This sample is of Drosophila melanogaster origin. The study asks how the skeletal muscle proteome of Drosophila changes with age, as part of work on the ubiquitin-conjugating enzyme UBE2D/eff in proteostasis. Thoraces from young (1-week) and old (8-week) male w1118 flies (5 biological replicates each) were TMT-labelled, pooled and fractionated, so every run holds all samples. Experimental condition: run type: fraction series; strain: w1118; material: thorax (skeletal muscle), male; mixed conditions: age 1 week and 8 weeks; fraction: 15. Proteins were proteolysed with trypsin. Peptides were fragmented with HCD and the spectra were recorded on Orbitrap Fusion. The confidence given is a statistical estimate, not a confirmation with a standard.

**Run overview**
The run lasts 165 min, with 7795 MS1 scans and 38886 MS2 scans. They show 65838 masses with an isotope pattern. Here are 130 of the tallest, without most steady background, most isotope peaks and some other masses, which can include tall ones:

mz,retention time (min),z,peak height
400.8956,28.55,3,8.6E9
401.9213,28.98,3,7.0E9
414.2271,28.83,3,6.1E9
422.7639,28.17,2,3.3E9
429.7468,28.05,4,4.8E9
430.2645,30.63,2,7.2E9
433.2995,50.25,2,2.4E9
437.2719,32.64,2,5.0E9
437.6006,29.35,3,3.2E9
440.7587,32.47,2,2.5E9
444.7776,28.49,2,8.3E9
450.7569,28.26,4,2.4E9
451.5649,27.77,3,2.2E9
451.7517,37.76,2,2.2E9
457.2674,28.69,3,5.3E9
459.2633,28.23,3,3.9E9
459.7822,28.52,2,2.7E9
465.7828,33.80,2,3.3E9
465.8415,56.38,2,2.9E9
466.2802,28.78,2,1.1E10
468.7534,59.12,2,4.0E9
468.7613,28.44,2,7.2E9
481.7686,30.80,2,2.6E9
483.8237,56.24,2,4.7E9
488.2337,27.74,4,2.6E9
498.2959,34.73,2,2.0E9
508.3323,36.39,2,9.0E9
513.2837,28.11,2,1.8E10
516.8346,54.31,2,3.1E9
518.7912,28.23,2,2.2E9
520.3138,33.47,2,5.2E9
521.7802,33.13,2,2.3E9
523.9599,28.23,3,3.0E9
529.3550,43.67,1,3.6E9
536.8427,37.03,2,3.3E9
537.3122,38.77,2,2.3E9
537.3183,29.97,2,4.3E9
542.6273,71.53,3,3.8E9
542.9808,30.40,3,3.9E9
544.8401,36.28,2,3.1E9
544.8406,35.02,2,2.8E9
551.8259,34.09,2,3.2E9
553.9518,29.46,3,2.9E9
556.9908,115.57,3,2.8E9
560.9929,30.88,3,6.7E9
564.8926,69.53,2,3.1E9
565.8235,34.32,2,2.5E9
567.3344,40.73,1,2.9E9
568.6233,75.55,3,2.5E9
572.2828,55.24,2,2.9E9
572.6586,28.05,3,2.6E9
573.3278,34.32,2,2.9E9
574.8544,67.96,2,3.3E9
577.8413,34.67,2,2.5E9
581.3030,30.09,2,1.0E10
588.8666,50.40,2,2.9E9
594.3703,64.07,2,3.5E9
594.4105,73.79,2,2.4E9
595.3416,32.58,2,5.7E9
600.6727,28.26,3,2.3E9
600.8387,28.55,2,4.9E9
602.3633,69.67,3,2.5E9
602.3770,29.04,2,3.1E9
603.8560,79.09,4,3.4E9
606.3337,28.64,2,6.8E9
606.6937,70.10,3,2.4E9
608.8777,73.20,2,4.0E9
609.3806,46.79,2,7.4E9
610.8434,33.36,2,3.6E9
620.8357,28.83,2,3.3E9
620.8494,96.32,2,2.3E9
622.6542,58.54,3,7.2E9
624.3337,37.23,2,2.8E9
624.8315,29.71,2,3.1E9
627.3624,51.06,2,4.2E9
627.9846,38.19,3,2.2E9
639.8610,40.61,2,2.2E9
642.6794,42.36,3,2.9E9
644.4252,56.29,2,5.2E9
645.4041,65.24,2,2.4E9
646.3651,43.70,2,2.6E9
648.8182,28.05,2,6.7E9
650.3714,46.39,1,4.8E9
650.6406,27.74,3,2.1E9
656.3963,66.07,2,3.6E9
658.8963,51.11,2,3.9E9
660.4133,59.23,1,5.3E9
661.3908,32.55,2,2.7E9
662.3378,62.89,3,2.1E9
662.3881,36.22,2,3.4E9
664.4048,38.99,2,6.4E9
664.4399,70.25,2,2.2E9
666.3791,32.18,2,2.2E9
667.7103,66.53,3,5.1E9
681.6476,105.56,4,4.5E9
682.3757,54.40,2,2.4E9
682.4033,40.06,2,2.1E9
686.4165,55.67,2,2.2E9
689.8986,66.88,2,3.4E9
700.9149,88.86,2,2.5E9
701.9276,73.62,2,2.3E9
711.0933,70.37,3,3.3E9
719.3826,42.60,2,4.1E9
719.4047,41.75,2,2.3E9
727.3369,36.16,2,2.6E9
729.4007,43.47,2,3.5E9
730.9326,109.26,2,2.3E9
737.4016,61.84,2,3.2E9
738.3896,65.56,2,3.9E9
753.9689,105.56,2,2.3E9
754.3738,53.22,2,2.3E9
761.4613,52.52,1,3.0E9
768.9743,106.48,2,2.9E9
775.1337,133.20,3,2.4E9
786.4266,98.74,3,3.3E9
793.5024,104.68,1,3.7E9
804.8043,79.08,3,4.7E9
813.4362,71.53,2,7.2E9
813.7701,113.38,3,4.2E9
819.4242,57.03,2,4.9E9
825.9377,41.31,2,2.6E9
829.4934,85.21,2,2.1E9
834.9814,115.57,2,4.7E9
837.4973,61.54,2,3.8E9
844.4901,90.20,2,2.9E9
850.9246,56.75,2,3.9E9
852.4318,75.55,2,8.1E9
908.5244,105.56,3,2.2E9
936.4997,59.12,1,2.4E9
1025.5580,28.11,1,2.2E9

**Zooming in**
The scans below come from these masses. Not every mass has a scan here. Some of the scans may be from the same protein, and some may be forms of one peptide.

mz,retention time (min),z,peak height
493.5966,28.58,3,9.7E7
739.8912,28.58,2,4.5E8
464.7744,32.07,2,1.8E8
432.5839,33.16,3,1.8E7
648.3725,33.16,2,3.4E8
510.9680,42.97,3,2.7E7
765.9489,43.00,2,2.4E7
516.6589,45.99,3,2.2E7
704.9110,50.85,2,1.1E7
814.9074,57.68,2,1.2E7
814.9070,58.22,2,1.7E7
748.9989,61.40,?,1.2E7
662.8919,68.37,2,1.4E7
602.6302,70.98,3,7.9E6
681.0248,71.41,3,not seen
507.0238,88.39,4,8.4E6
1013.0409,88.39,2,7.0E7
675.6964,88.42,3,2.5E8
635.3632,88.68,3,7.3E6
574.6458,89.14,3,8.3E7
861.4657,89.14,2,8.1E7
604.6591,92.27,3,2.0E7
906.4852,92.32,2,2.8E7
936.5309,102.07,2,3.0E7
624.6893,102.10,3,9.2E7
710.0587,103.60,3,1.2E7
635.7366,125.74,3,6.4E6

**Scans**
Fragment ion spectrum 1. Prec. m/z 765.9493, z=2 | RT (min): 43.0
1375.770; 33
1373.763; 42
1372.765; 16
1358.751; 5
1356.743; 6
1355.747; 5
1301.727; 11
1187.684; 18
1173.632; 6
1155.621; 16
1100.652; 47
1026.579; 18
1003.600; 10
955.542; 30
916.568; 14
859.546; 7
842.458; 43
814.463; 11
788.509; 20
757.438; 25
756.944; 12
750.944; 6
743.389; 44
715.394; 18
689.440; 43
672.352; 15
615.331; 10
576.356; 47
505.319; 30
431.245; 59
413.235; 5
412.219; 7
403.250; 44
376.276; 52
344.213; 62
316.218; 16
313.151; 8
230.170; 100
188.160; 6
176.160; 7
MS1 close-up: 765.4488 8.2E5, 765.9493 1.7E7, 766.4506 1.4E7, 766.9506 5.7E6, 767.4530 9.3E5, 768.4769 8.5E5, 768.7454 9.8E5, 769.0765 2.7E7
Assignment: (tmt)-NSPSGAVLAEK(tmt) (0.99)
Assigned peaks:
376.276 y1
505.319 y2
576.356 y3
689.440 y4
788.509 y5
859.546 y6
916.568 y7
1003.600 y8
1100.652 y9
1187.684 y10
344.213 b1
431.245 b2
615.331 b4
672.352 b5
743.389 b6
842.458 b7
955.542 b8
1026.579 b9
1155.621 b10
413.235 b2-18
316.218 a1
403.250 a2
715.394 a6
814.463 a7
756.944 precursor-18^2
757.438 precursor-17^2
313.151 int PSGA
412.219 int PSGAV
230.170 intact tag

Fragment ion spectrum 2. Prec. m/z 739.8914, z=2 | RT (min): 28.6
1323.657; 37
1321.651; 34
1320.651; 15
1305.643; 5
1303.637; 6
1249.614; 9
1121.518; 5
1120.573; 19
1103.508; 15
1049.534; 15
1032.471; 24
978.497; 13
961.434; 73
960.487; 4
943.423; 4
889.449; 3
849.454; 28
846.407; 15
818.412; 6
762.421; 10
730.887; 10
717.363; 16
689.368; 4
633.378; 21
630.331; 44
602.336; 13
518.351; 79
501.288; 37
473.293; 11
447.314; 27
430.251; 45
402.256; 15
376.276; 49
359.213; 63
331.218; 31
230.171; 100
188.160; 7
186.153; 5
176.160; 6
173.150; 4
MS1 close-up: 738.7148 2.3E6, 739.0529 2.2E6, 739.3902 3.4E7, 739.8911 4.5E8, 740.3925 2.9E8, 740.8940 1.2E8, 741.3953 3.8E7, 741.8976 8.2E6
Assignment: (tmt)-EAAESEDAAK(tmt) (0.99)
Assigned peaks:
376.276 y1
447.314 y2
518.351 y3
633.378 y4
762.421 y5
849.454 y6
978.497 y7
1049.534 y8
1120.573 y9
359.213 b1
430.251 b2
501.288 b3
630.331 b4
717.363 b5
846.407 b6
961.434 b7
1032.471 b8
1103.508 b9
960.487 y7-18
943.423 b7-18
331.218 a1
402.256 a2
473.293 a3
602.336 a4
689.368 a5
818.412 a6
730.887 precursor-18^2
230.171 intact tag

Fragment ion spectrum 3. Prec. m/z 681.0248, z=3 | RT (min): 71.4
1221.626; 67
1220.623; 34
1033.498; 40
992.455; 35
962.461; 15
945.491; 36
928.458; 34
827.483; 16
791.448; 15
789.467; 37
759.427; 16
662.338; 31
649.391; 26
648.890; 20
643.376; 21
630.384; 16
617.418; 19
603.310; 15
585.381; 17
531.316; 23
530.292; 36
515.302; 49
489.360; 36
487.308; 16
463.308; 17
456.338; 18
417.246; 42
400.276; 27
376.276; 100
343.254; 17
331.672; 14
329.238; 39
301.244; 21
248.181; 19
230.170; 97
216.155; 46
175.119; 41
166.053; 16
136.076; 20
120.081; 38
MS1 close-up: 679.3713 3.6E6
Assignment: (tmt)-EGVM(ox)QSDLFGDQLK(tmt) (0.99)
Assigned peaks:
376.276 y1
489.360 y2
617.418 y3
789.467 y5
515.302 b3
662.338 b4
992.455 b7
928.458 b7-64
487.308 a3
120.081 imm(F)
230.170 intact tag

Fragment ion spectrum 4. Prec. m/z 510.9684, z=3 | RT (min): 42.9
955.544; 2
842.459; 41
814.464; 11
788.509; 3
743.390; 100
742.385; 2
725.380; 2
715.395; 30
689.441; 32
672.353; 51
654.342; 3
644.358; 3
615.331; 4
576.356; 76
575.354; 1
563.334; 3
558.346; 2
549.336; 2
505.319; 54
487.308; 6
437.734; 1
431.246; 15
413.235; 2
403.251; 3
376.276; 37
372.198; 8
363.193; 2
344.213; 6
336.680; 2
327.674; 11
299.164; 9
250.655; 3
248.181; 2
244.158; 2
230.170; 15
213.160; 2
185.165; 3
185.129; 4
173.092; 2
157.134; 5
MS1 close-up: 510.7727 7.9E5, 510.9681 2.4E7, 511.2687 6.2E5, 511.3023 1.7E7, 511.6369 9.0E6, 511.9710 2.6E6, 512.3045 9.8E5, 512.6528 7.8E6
Same neutral mass as scan 1, in a different charge state and at about the same time. Recurring here: scan 1's b6, b7, b8, y1, y2, y3, y4 and y5.
Assignment: (tmt)-NSPSGAVLAEK(tmt) (0.99)
Assigned peaks:
376.276 y1
505.319 y2
576.356 y3
689.441 y4
788.509 y5
344.213 b1
431.246 b2
615.331 b4
672.353 b5
743.390 b6
842.459 b7
955.544 b8
487.308 y2-18
244.158 y2-18^2
558.346 y3-18
413.235 b2-18
654.342 b5-18
725.380 b6-18
403.251 a2
644.358 a5
715.395 a6
814.464 a7
157.134 int LA-28
185.129 int LA
185.165 int VL-28
213.160 int VL
230.170 intact tag

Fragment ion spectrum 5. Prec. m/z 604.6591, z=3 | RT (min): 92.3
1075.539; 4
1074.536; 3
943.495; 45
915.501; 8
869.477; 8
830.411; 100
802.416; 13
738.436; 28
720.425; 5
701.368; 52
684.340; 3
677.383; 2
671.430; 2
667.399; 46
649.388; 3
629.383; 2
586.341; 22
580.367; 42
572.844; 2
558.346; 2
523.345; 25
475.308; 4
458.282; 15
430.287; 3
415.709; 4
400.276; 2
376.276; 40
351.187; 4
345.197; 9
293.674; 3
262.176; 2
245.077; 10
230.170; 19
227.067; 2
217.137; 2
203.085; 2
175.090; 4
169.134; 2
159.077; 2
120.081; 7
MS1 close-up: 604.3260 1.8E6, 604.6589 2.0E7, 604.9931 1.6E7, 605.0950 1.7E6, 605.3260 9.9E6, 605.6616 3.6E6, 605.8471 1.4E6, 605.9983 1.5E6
Assignment: (tmt)-DLQDELMASGFK(tmt) (0.99)
Assigned peaks:
376.276 y1
523.345 y2
262.176 y2^2
580.367 y3
667.399 y4
738.436 y5
869.477 y6
345.197 b1
458.282 b2
586.341 b3
701.368 b4
830.411 b5
943.495 b6
1074.536 b7
649.388 y4-18
720.425 y5-18
684.340 b4-17
430.287 a2
558.346 a3
802.416 a5
915.501 a6
159.077 int AS
175.090 int MA-28
203.085 int MA
227.067 int DE-18
245.077 int DE
120.081 imm(F)
230.170 intact tag
1075.539 b7 M+1

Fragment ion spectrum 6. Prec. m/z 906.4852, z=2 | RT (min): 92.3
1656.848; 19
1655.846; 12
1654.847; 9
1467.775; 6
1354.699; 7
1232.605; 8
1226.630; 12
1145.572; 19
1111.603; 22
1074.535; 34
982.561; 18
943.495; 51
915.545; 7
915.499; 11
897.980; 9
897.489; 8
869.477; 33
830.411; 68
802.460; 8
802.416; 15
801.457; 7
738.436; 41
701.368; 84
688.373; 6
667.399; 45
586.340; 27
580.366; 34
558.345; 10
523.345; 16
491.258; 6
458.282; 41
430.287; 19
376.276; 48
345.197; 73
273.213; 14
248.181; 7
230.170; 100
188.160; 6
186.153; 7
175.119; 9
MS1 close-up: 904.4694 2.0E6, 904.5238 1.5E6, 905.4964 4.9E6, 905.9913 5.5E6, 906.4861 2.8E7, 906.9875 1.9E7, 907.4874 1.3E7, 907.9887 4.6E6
The same neutral mass as scan 5, in a different charge state and at about the same time. The peaks in common include that scan's b6, b7, y1, y2, y3, y4, y5 and y6.
Assignment: (tmt)-DLQDELMASGFK(tmt) (0.99)
Assigned peaks:
376.276 y1
523.345 y2
580.366 y3
667.399 y4
738.436 y5
869.477 y6
982.561 y7
1111.603 y8
1226.630 y9
1354.699 y10
1467.775 y11
345.197 b1
458.282 b2
586.340 b3
701.368 b4
830.411 b5
943.495 b6
1074.535 b7
1145.572 b8
1232.605 b9
430.287 a2
558.345 a3
802.416 a5
915.499 a6
897.489 precursor-18^2
897.980 precursor-17^2
230.170 intact tag

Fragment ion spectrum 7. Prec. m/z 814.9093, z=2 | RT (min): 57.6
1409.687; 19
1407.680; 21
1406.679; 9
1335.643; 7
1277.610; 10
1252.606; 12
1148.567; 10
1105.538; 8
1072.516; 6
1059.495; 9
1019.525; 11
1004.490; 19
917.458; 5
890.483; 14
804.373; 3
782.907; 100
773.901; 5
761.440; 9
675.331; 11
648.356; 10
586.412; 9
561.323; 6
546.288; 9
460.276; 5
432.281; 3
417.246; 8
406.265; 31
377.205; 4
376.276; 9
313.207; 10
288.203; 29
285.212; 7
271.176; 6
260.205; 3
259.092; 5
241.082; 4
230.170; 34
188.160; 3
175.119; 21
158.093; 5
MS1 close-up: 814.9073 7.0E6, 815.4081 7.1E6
Assignment: (tmt)-M(ox)FTSLEEEELR (0.99)
Assigned peaks:
175.119 y1
288.203 y2
417.246 y3
546.288 y4
675.331 y5
804.373 y6
917.458 y7
1004.490 y8
1105.538 y9
1252.606 y10
377.205 b1
158.093 y1-17
271.176 y2-17
460.276 b2-64
561.323 b3-64
648.356 b4-64
761.440 b5-64
890.483 b6-64
1019.525 b7-64
1148.567 b8-64
1277.610 b9-64
782.907 precursor-64^2
230.170 intact tag

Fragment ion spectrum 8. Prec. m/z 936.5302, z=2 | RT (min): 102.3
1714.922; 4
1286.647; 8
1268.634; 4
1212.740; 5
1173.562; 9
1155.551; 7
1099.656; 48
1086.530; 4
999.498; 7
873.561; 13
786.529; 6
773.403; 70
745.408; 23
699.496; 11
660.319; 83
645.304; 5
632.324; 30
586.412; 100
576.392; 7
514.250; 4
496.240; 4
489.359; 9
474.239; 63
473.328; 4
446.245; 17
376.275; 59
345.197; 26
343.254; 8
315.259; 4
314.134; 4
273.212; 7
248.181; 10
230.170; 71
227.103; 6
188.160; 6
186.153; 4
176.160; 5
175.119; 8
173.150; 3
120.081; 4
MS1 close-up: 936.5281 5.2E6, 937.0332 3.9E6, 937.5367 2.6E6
Assignment: (tmt)-DEWLPESSLPIK(tmt) (0.99)
Assigned peaks:
376.275 y1
489.359 y2
586.412 y3
699.496 y4
786.529 y5
873.561 y6
1099.656 y8
1212.740 y9
345.197 b1
474.239 b2
660.319 b3
773.403 b4
999.498 b6
1086.530 b7
1173.562 b8
1286.647 b9
1155.551 b8-18
1268.634 b9-18
446.245 a2
632.324 a3
745.408 a4
227.103 int PE
314.134 int PES
514.250 int PESSL
230.170 intact tag

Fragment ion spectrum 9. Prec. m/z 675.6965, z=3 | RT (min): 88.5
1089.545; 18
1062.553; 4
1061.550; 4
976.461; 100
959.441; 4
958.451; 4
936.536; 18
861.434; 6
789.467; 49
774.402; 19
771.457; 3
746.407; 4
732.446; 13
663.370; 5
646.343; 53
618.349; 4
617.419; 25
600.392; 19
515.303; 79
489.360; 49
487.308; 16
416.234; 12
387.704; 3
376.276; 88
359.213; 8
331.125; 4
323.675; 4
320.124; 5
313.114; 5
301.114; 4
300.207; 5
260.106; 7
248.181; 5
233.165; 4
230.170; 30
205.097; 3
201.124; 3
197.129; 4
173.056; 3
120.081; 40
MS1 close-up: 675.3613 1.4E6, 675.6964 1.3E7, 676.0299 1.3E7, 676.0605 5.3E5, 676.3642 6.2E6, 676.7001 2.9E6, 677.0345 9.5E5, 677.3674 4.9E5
Against scan 3, this peptide measures about 15.98 Da lighter. Recurring here: that scan's b3, y1, y2, y3 and y5. Shifted by that mass: that scan's b4 to 646.343, b7 to 976.461.
Assignment: (tmt)-EGVMQSDLFGDQLK(tmt) (0.99)
Assigned peaks:
376.276 y1
489.360 y2
617.419 y3
732.446 y4
789.467 y5
936.536 y6
359.213 b1
416.234 b2
515.303 b3
646.343 b4
774.402 b5
861.434 b6
976.461 b7
1089.545 b8
600.392 y3-17
771.457 y5-18
958.451 b7-18
959.441 b7-17
487.308 a3
618.349 a4
746.407 a5
1061.550 a8
173.056 int GD
205.097 int FG
260.106 int MQ
301.114 int GDQ
313.114 int QSD-18
320.124 int FGD
331.125 int QSD
120.081 imm(F)
230.170 intact tag
1062.553 a8 M+1

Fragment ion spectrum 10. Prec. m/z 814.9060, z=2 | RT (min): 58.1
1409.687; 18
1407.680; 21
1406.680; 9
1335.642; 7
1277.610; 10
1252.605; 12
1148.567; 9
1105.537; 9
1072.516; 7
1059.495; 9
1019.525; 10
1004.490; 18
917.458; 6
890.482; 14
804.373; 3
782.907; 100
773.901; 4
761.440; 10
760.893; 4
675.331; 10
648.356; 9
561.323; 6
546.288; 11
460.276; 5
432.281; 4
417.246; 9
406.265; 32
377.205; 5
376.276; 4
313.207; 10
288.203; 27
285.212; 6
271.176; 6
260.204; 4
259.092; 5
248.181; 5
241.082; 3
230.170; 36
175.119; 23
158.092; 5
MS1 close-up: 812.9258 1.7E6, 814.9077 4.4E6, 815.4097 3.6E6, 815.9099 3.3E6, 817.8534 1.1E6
The same precursor as scan 7 and at about the same time. Recurring here: scan 7's y3, y4, y5, y6, y7, y8, y9 and y10.
Assignment: (tmt)-M(ox)FTSLEEEELR (0.99)
Assigned peaks:
175.119 y1
288.203 y2
417.246 y3
546.288 y4
675.331 y5
804.373 y6
917.458 y7
1004.490 y8
1105.537 y9
1252.605 y10
377.205 b1
158.092 y1-17
271.176 y2-17
460.276 b2-64
561.323 b3-64
648.356 b4-64
761.440 b5-64
890.482 b6-64
1019.525 b7-64
1148.567 b8-64
1277.610 b9-64
782.907 precursor-64^2
230.170 intact tag

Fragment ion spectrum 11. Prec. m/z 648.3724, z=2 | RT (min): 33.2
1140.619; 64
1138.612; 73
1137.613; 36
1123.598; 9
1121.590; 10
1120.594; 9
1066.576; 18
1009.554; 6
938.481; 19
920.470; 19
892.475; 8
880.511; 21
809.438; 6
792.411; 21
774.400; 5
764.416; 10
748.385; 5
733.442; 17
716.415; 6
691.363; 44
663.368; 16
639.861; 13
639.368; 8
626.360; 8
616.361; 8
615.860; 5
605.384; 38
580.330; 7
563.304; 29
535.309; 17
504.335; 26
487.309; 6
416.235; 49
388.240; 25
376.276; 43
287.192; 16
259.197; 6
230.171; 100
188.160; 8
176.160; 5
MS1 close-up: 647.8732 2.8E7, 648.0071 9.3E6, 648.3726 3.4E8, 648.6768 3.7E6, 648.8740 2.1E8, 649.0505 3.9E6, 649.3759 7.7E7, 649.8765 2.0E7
Assignment: (tmt)-GEFQTQK(tmt) (0.99)
Assigned peaks:
376.276 y1
504.335 y2
605.384 y3
733.442 y4
880.511 y5
1009.554 y6
287.192 b1
416.235 b2
563.304 b3
691.363 b4
792.411 b5
920.470 b6
487.309 y2-17
716.415 y4-17
774.400 b5-18
259.197 a1
388.240 a2
535.309 a3
663.368 a4
764.416 a5
892.475 a6
639.368 precursor-18^2
639.861 precursor-17^2
230.171 intact tag

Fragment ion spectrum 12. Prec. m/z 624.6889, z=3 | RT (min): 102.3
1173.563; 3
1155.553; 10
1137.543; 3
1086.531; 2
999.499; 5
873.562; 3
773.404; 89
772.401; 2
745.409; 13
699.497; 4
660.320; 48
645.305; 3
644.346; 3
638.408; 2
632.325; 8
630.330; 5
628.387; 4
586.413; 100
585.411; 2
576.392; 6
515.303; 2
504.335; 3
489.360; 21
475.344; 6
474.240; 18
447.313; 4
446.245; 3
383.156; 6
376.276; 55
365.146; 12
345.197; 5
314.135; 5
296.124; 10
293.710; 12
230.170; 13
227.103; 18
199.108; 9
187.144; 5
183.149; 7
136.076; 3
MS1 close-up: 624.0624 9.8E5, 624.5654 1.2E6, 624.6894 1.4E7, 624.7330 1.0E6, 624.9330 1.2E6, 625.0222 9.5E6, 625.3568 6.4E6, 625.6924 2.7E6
Same neutral mass as scan 8, in a different charge state and at about the same time. The peaks in common include that scan's b6, b7, b8, y1, y2, y3, y4 and y6.
Assignment: (tmt)-DEWLPESSLPIK(tmt) (0.99)
Assigned peaks:
376.276 y1
489.360 y2
586.413 y3
293.710 y3^2
699.497 y4
873.562 y6
345.197 b1
474.240 b2
660.320 b3
773.404 b4
999.499 b6
1086.531 b7
1173.563 b8
1155.553 b8-18
446.245 a2
632.325 a3
745.409 a4
199.108 int PE-28
227.103 int PE
296.124 int PES-18
314.135 int PES
230.170 intact tag

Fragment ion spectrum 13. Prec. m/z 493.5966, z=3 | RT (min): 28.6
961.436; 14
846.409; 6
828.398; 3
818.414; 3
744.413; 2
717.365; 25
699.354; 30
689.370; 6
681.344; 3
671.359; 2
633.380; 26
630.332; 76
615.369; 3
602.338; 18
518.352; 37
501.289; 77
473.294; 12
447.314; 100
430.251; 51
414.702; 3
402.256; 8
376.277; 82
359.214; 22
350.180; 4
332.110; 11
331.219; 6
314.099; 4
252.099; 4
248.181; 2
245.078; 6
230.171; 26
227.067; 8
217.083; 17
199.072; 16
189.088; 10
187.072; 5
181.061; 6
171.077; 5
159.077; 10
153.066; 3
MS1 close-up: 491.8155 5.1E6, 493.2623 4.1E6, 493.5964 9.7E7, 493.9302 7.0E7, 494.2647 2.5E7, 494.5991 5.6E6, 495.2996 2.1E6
Same neutral mass as scan 2, at another charge and at about the same time. Shared peaks include scan 2's b4, b5, b6, b7, y1, y2, y3 and y4.
Assignment: (tmt)-EAAESEDAAK(tmt) (0.99)
Assigned peaks:
376.277 y1
447.314 y2
518.352 y3
633.380 y4
359.214 b1
430.251 b2
501.289 b3
630.332 b4
717.365 b5
846.409 b6
961.436 b7
615.369 y4-18
744.413 y5-18
699.354 b5-18
828.398 b6-18
331.219 a1
402.256 a2
473.294 a3
602.338 a4
689.370 a5
818.414 a6
159.077 int DA-28
187.072 int DA
189.088 int ES-28
199.072 int ES-18
217.083 int ES
227.067 int ED-18
245.078 int ED
314.099 int SED-18
332.110 int SED
230.171 intact tag

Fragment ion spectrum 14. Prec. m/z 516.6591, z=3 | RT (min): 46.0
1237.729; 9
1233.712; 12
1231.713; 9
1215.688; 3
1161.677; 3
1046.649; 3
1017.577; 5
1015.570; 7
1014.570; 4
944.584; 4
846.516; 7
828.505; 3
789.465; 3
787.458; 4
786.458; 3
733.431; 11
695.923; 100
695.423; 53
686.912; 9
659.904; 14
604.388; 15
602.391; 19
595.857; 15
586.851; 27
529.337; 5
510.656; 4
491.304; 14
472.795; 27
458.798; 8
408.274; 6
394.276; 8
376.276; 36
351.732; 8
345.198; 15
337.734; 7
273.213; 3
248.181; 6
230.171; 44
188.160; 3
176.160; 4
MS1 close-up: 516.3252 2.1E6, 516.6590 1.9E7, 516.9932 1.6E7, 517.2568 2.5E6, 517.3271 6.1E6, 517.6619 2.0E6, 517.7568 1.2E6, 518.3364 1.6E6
Assignment: (tmt)-DK(tmt)LEIDK(tmt) (0.99)
Assigned peaks:
376.276 y1
491.304 y2
604.388 y3
733.431 y4
846.516 y5
602.391 y6^2
345.198 b1
351.732 b2^2
408.274 b3^2
944.584 b4
472.795 b4^2
529.337 b5^2
586.851 b6^2
828.505 y5-18
510.656 precursor-18^3
230.171 intact tag

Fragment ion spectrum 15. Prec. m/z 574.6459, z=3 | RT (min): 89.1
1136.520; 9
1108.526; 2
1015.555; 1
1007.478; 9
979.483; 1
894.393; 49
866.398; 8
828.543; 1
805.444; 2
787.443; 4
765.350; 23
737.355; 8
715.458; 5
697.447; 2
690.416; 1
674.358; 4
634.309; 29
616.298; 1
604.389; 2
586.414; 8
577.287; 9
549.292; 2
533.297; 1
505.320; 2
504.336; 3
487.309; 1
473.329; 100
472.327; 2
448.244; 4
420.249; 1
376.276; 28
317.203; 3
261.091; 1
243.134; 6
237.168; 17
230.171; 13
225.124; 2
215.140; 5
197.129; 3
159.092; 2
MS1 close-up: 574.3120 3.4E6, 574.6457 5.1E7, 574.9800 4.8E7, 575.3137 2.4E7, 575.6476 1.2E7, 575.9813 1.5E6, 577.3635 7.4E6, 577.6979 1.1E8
Assignment: (tmt)-SMEGMELELPK(tmt) (0.99)
Assigned peaks:
376.276 y1
473.329 y2
237.168 y2^2
586.414 y3
715.458 y4
828.543 y5
317.203 b1
448.244 b2
577.287 b3
634.309 b4
765.350 b5
894.393 b6
1007.478 b7
1136.520 b8
697.447 y4-18
616.298 b4-18
420.249 a2
549.292 a3
737.355 a5
866.398 a6
979.483 a7
1108.526 a8
215.140 int EL-28
225.124 int EL-18
243.134 int EL
261.091 int ME
230.171 intact tag

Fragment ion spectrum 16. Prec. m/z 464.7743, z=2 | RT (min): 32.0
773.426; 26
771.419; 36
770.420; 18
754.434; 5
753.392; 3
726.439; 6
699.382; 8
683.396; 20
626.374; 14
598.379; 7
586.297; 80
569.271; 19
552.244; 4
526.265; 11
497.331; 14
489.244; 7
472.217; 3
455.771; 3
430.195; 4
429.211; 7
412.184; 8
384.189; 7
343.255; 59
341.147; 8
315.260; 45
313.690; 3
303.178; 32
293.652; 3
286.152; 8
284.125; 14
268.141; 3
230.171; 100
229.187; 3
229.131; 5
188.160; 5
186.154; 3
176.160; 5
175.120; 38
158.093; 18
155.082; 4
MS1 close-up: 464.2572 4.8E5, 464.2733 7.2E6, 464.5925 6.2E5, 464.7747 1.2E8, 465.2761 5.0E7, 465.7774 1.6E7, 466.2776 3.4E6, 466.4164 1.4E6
Assignment: (tmt)-LPGEGAR (0.99)
Assigned peaks:
175.120 y1
303.178 y3
489.244 y5
586.297 y6
293.652 y6^2
343.255 b1
497.331 b3
626.374 b4
683.396 b5
754.434 b6
158.093 y1-17
229.131 y2-17
286.152 y3-17
472.217 y5-17
569.271 y6-17
315.260 a1
598.379 a4
726.439 a6
455.771 precursor-18^2
155.082 int PG
284.125 int PGE
341.147 int PGEG
412.184 int PGEGA
230.171 intact tag

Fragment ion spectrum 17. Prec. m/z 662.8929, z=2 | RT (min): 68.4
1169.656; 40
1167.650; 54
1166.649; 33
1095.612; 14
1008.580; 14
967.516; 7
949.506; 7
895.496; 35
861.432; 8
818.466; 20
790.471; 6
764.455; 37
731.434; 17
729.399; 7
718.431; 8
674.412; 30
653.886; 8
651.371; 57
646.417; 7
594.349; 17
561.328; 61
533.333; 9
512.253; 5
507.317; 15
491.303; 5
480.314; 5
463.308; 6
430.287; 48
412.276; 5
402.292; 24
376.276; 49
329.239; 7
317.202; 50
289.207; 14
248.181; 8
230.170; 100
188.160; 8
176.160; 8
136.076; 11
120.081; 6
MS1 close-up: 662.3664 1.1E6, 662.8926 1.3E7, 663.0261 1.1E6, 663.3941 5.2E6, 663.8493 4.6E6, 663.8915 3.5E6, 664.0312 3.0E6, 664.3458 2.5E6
Assignment: (tmt)-SIMLGSMK(tmt) (0.99)
Assigned peaks:
376.276 y1
507.317 y2
594.349 y3
651.371 y4
764.455 y5
895.496 y6
1008.580 y7
317.202 b1
430.287 b2
561.328 b3
674.412 b4
731.434 b5
818.466 b6
949.506 b7
412.276 b2-18
289.207 a1
402.292 a2
533.333 a3
646.417 a4
790.471 a6
653.886 precursor-18^2
230.170 intact tag

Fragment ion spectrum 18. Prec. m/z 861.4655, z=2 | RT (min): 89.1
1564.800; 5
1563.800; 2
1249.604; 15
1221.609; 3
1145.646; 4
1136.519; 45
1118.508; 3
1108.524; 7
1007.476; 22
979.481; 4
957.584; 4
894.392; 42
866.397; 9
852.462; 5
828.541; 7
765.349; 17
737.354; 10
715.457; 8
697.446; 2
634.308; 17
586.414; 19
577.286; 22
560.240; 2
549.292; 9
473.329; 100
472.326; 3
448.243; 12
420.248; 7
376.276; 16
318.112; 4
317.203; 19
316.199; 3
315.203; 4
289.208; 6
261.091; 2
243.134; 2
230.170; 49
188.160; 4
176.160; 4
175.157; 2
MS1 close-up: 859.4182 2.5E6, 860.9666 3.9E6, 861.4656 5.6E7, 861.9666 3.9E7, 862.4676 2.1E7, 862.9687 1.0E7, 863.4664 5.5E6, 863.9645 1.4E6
The same neutral mass as scan 15, in a different charge state and at about the same time. Shared peaks include scan 15's b6, b7, b8, y1, y2, y3, y4 and y5.
Assignment: (tmt)-SMEGMELELPK(tmt) (0.99)
Assigned peaks:
376.276 y1
473.329 y2
586.414 y3
715.457 y4
828.541 y5
957.584 y6
1145.646 y8
317.203 b1
448.243 b2
577.286 b3
634.308 b4
765.349 b5
894.392 b6
1007.476 b7
1136.519 b8
1249.604 b9
697.446 y4-18
1118.508 b8-18
289.208 a1
420.248 a2
549.292 a3
737.354 a5
866.397 a6
979.481 a7
1108.524 a8
1221.609 a9
852.462 precursor-18^2
243.134 int EL
261.091 int ME
318.112 int MEG
230.170 intact tag

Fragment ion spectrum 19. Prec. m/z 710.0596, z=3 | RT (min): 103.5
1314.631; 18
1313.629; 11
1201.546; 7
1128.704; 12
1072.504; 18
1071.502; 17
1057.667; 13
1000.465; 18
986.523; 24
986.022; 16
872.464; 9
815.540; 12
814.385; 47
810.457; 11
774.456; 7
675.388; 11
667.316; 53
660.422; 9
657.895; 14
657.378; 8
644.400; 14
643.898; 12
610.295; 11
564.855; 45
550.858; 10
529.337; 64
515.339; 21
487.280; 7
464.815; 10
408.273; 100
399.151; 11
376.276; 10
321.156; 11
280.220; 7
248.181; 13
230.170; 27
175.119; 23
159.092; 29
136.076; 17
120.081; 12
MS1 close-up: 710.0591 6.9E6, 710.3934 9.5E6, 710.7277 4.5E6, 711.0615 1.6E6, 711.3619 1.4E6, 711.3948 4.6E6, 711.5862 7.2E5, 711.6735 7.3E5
Assignment: (tmt)-K(tmt)LDLEAWFGGSGAYR (0.99)
Assigned peaks:
175.119 y1
610.295 y6
667.316 y7
814.385 y8
1000.465 y9
1071.502 y10
1313.629 y12
815.540 b3
408.273 b3^2
464.815 b4^2
1057.667 b5
529.337 b5^2
1128.704 b6
564.855 b6^2
657.895 b7^2
321.156 y2-17
120.081 imm(F)
136.076 imm(Y)
159.092 imm(W)
230.170 intact tag
1072.504 y10 M+1

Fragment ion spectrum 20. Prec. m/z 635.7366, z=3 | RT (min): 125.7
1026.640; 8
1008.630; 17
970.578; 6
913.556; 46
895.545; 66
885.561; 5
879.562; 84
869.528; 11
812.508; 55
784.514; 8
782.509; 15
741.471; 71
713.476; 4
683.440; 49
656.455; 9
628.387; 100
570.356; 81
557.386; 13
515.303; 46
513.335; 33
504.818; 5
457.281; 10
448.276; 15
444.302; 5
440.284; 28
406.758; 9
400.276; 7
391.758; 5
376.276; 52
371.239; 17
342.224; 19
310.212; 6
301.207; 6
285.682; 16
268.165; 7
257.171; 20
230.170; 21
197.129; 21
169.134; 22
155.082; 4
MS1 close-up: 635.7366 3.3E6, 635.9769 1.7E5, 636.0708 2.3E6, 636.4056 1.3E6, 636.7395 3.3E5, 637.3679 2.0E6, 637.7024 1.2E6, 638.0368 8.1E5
Assignment: (tmt)-AVDLLATLPVLGHK(tmt) (0.99)
Assigned peaks:
376.276 y1
513.335 y2
257.171 y2^2
570.356 y3
285.682 y3^2
683.440 y4
342.224 y4^2
782.509 y5
391.758 y5^2
879.562 y6
440.284 y6^2
301.207 b1
400.276 b2
515.303 b3
628.387 b4
741.471 b5
812.508 b6
913.556 b7
1026.640 b8
895.545 b7-18
1008.630 b8-18
713.476 a5
784.514 a6
885.561 a7
169.134 int PV-28
197.129 int PV
310.212 int LPV
230.170 intact tag

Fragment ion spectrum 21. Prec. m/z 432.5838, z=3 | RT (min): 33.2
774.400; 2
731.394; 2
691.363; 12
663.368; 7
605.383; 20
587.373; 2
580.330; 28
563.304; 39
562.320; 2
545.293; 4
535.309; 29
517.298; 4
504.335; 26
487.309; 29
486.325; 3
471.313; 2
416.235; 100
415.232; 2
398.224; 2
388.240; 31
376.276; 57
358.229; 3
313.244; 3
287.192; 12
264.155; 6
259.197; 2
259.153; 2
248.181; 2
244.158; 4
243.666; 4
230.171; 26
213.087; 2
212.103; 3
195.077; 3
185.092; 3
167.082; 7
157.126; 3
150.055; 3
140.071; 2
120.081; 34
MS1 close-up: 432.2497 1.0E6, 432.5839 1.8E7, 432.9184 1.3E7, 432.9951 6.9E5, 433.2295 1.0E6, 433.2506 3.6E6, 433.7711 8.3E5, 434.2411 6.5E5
Same neutral mass as scan 11, in a different charge state and at about the same time. The peaks in common include scan 11's b1, b2, b3, b4, y1, y2 and y3.
Assignment: (tmt)-GEFQTQK(tmt) (0.99)
Assigned peaks:
376.276 y1
504.335 y2
605.383 y3
287.192 b1
416.235 b2
563.304 b3
691.363 b4
486.325 y2-18
487.309 y2-17
244.158 y2-17^2
587.373 y3-18
398.224 b2-18
545.293 b3-18
774.400 b5-18
259.197 a1
388.240 a2
535.309 a3
663.368 a4
120.081 imm(F)
230.171 intact tag

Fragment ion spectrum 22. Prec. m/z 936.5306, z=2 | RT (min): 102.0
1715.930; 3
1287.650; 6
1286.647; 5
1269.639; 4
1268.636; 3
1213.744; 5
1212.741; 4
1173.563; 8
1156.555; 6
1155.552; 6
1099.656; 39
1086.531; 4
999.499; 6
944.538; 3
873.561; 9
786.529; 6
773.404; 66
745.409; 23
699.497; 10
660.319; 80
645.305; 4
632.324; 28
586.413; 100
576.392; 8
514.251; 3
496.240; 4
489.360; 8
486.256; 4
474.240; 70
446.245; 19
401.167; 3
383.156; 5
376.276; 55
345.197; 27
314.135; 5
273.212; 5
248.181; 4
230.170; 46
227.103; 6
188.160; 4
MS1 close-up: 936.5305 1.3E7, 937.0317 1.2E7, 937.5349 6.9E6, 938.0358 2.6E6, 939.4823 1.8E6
The same precursor as scan 8 and at about the same time. Shared peaks include that scan's y1, y2, y3, y4, y5, y6, y8 and y9.
Assignment: (tmt)-DEWLPESSLPIK(tmt) (0.99)
Assigned peaks:
376.276 y1
489.360 y2
586.413 y3
699.497 y4
786.529 y5
873.561 y6
1099.656 y8
1212.741 y9
345.197 b1
474.240 b2
660.319 b3
773.404 b4
999.499 b6
1086.531 b7
1173.563 b8
1286.647 b9
1155.552 b8-18
1268.636 b9-18
446.245 a2
632.324 a3
745.409 a4
227.103 int PE
314.135 int PES
401.167 int PESS
514.251 int PESSL
230.170 intact tag
1156.555 b8-18 M+1
1213.744 y9 M+1
1269.639 b9-18 M+1
1287.650 b9 M+1

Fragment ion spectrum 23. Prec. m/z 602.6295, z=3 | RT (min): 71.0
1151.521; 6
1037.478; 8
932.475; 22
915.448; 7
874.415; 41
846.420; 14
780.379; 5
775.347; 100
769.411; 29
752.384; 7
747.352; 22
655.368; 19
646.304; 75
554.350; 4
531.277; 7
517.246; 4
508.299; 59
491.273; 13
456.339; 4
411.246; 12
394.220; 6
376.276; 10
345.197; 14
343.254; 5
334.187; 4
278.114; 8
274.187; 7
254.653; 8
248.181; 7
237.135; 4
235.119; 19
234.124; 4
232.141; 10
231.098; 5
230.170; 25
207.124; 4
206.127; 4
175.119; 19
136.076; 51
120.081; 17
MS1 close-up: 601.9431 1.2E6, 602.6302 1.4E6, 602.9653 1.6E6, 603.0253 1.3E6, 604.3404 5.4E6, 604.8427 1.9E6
Assignment: (tmt)-DWDEVYNFPHVR (0.99)
Assigned peaks:
175.119 y1
274.187 y2
411.246 y3
206.127 y3^2
508.299 y4
254.653 y4^2
655.368 y5
769.411 y6
932.475 y7
345.197 b1
531.277 b2
646.304 b3
775.347 b4
874.415 b5
1037.478 b6
1151.521 b7
394.220 y3-17
491.273 y4-17
752.384 y6-17
915.448 y7-17
747.352 a4
846.420 a5
207.124 int PH-28
235.119 int PH
237.135 int HV
278.114 int YN
334.187 int PHV
120.081 imm(F)
136.076 imm(Y)
230.170 intact tag

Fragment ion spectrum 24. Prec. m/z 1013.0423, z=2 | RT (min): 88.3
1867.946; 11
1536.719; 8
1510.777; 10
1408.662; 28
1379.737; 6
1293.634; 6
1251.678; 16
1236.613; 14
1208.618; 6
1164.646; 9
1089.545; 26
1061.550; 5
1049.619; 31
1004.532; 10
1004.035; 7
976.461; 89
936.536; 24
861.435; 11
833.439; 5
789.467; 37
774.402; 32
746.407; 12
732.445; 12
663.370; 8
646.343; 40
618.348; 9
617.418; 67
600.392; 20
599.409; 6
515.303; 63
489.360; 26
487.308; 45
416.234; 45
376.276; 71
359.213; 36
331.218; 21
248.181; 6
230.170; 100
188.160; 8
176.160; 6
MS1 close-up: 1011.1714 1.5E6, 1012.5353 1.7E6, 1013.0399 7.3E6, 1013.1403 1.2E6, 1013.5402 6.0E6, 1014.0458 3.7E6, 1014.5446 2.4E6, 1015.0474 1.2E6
The same neutral mass as scan 9, in a different charge state and at about the same time. The peaks in common include that scan's b7, b8, y1, y2, y3, y4, y5 and y6.
Assignment: (tmt)-EGVMQSDLFGDQLK(tmt) (0.99)
Assigned peaks:
376.276 y1
489.360 y2
617.418 y3
732.445 y4
789.467 y5
936.536 y6
1049.619 y7
1164.646 y8
1251.678 y9
1379.737 y10
1510.777 y11
359.213 b1
416.234 b2
515.303 b3
646.343 b4
774.402 b5
861.435 b6
976.461 b7
1089.545 b8
1236.613 b9
1293.634 b10
1408.662 b11
1536.719 b12
599.409 y3-18
600.392 y3-17
331.218 a1
487.308 a3
618.348 a4
746.407 a5
833.439 a6
1061.550 a8
1208.618 a9
1004.035 precursor-18^2
1004.532 precursor-17^2
230.170 intact tag

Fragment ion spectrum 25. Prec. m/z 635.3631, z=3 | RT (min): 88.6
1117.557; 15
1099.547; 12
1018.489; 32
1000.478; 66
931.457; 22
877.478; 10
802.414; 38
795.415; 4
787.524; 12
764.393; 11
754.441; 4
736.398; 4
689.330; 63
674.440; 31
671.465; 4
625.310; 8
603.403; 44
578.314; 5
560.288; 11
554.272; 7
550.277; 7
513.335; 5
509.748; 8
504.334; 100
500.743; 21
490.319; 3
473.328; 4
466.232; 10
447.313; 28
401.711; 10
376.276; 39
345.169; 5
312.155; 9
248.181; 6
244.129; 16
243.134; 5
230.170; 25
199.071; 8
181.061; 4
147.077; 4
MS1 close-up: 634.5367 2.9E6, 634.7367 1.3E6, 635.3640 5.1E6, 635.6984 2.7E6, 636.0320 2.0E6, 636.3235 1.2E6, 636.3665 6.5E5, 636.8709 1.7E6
Assignment: (tmt)-NSEELESVLAVGAK(tmt) (0.99)
Assigned peaks:
376.276 y1
447.313 y2
504.334 y3
603.403 y4
674.440 y5
787.524 y6
560.288 b3
689.330 b4
802.414 b5
931.457 b6
1018.489 b7
1117.557 b8
1000.478 b7-18
1099.547 b8-18
243.134 int EL
230.170 intact tag

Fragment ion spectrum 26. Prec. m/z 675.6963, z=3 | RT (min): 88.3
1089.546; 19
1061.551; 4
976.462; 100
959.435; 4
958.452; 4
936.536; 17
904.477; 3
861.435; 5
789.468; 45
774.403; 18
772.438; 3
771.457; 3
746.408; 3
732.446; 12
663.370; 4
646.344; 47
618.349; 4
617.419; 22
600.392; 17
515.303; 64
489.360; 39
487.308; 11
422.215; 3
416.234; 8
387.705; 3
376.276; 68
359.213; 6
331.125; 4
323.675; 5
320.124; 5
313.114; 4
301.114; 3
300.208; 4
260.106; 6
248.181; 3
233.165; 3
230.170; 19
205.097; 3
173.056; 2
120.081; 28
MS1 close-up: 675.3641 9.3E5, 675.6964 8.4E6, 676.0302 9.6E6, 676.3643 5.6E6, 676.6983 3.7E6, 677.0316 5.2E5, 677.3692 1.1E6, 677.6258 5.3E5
The same precursor as scan 9 and at about the same time. Recurring here: scan 9's b7, b8, y1, y2, y3, y4, y5 and y6.
Assignment: (tmt)-EGVMQSDLFGDQLK(tmt) (0.99)
Assigned peaks:
376.276 y1
489.360 y2
617.419 y3
732.446 y4
789.468 y5
936.536 y6
359.213 b1
416.234 b2
515.303 b3
646.344 b4
774.403 b5
861.435 b6
976.462 b7
1089.546 b8
600.392 y3-17
771.457 y5-18
772.438 y5-17
958.452 b7-18
959.435 b7-17
487.308 a3
618.349 a4
746.408 a5
1061.551 a8
173.056 int GD
205.097 int FG
260.106 int MQ
301.114 int GDQ
313.114 int QSD-18
320.124 int FGD
331.125 int QSD
120.081 imm(F)
230.170 intact tag

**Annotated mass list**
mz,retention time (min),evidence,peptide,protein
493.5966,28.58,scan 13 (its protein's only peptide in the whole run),(tmt)-EAAESEDAAK(tmt),RpL13 (rests on one peptide)
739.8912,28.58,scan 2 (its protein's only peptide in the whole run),(tmt)-EAAESEDAAK(tmt),RpL13 (rests on one peptide)
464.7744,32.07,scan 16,(tmt)-LPGEGAR,Pfas
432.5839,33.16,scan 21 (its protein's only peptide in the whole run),(tmt)-GEFQTQK(tmt),Kap-alpha3 (rests on one peptide)
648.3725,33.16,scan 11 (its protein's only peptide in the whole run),(tmt)-GEFQTQK(tmt),Kap-alpha3 (rests on one peptide)
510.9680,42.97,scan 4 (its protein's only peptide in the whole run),(tmt)-NSPSGAVLAEK(tmt),ZnT49B (rests on one peptide)
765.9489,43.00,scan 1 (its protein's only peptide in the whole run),(tmt)-NSPSGAVLAEK(tmt),ZnT49B (rests on one peptide)
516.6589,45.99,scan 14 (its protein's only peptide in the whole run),(tmt)-DK(tmt)LEIDK(tmt),Gprk1 (rests on one peptide)
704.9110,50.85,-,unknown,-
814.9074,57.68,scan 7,(tmt)-M(ox)FTSLEEEELR,Lmpt
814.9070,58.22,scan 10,(tmt)-M(ox)FTSLEEEELR,Lmpt
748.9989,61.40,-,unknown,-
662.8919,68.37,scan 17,(tmt)-SIMLGSMK(tmt),Pfas
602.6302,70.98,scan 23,(tmt)-DWDEVYNFPHVR,Glts
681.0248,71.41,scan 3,(tmt)-EGVM(ox)QSDLFGDQLK(tmt),Glts
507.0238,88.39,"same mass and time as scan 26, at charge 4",(tmt)-EGVMQSDLFGDQLK(tmt),Glts
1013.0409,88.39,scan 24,(tmt)-EGVMQSDLFGDQLK(tmt),Glts
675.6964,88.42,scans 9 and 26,(tmt)-EGVMQSDLFGDQLK(tmt),Glts
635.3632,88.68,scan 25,(tmt)-NSEELESVLAVGAK(tmt),Lmpt
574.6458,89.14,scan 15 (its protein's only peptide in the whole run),(tmt)-SMEGMELELPK(tmt),Fdx1 (rests on one peptide)
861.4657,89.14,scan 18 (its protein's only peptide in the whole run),(tmt)-SMEGMELELPK(tmt),Fdx1 (rests on one peptide)
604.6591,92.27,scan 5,(tmt)-DLQDELMASGFK(tmt),Lmpt
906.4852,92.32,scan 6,(tmt)-DLQDELMASGFK(tmt),Lmpt
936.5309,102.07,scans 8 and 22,(tmt)-DEWLPESSLPIK(tmt),SerRS
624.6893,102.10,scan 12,(tmt)-DEWLPESSLPIK(tmt),SerRS
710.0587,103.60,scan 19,(tmt)-K(tmt)LDLEAWFGGSGAYR,SerRS
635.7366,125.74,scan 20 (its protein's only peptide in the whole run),(tmt)-AVDLLATLPVLGHK(tmt),Tango5 (rests on one peptide)

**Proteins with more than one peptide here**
- Scans 3, 9, 23, 24 and 26: 2 peptides of Glutamate synthase [NADH] (Glts, M9NFH8). These scans cover residues 332-345 and 1646-1657 of its 2115 residues.
- Scans 5, 6, 7, 10 and 25: 3 peptides of Limpet, isoform K (Lmpt, Q7KUQ6). These scans cover residues 532-542, 1212-1225 and 1279-1290 of its 2147 residues.
- Scans 8, 12, 19 and 22: 2 peptides of serine--tRNA ligase (SerRS, Q9VQL1). These scans cover residues 283-294 and 377-391 of its 501 residues.
- Scans 16 and 17: 2 peptides of Phosphoribosylformylglycinamidine synthase (Pfas, P35421). These scans cover residues 782-788 and 1229-1236 of its 1354 residues.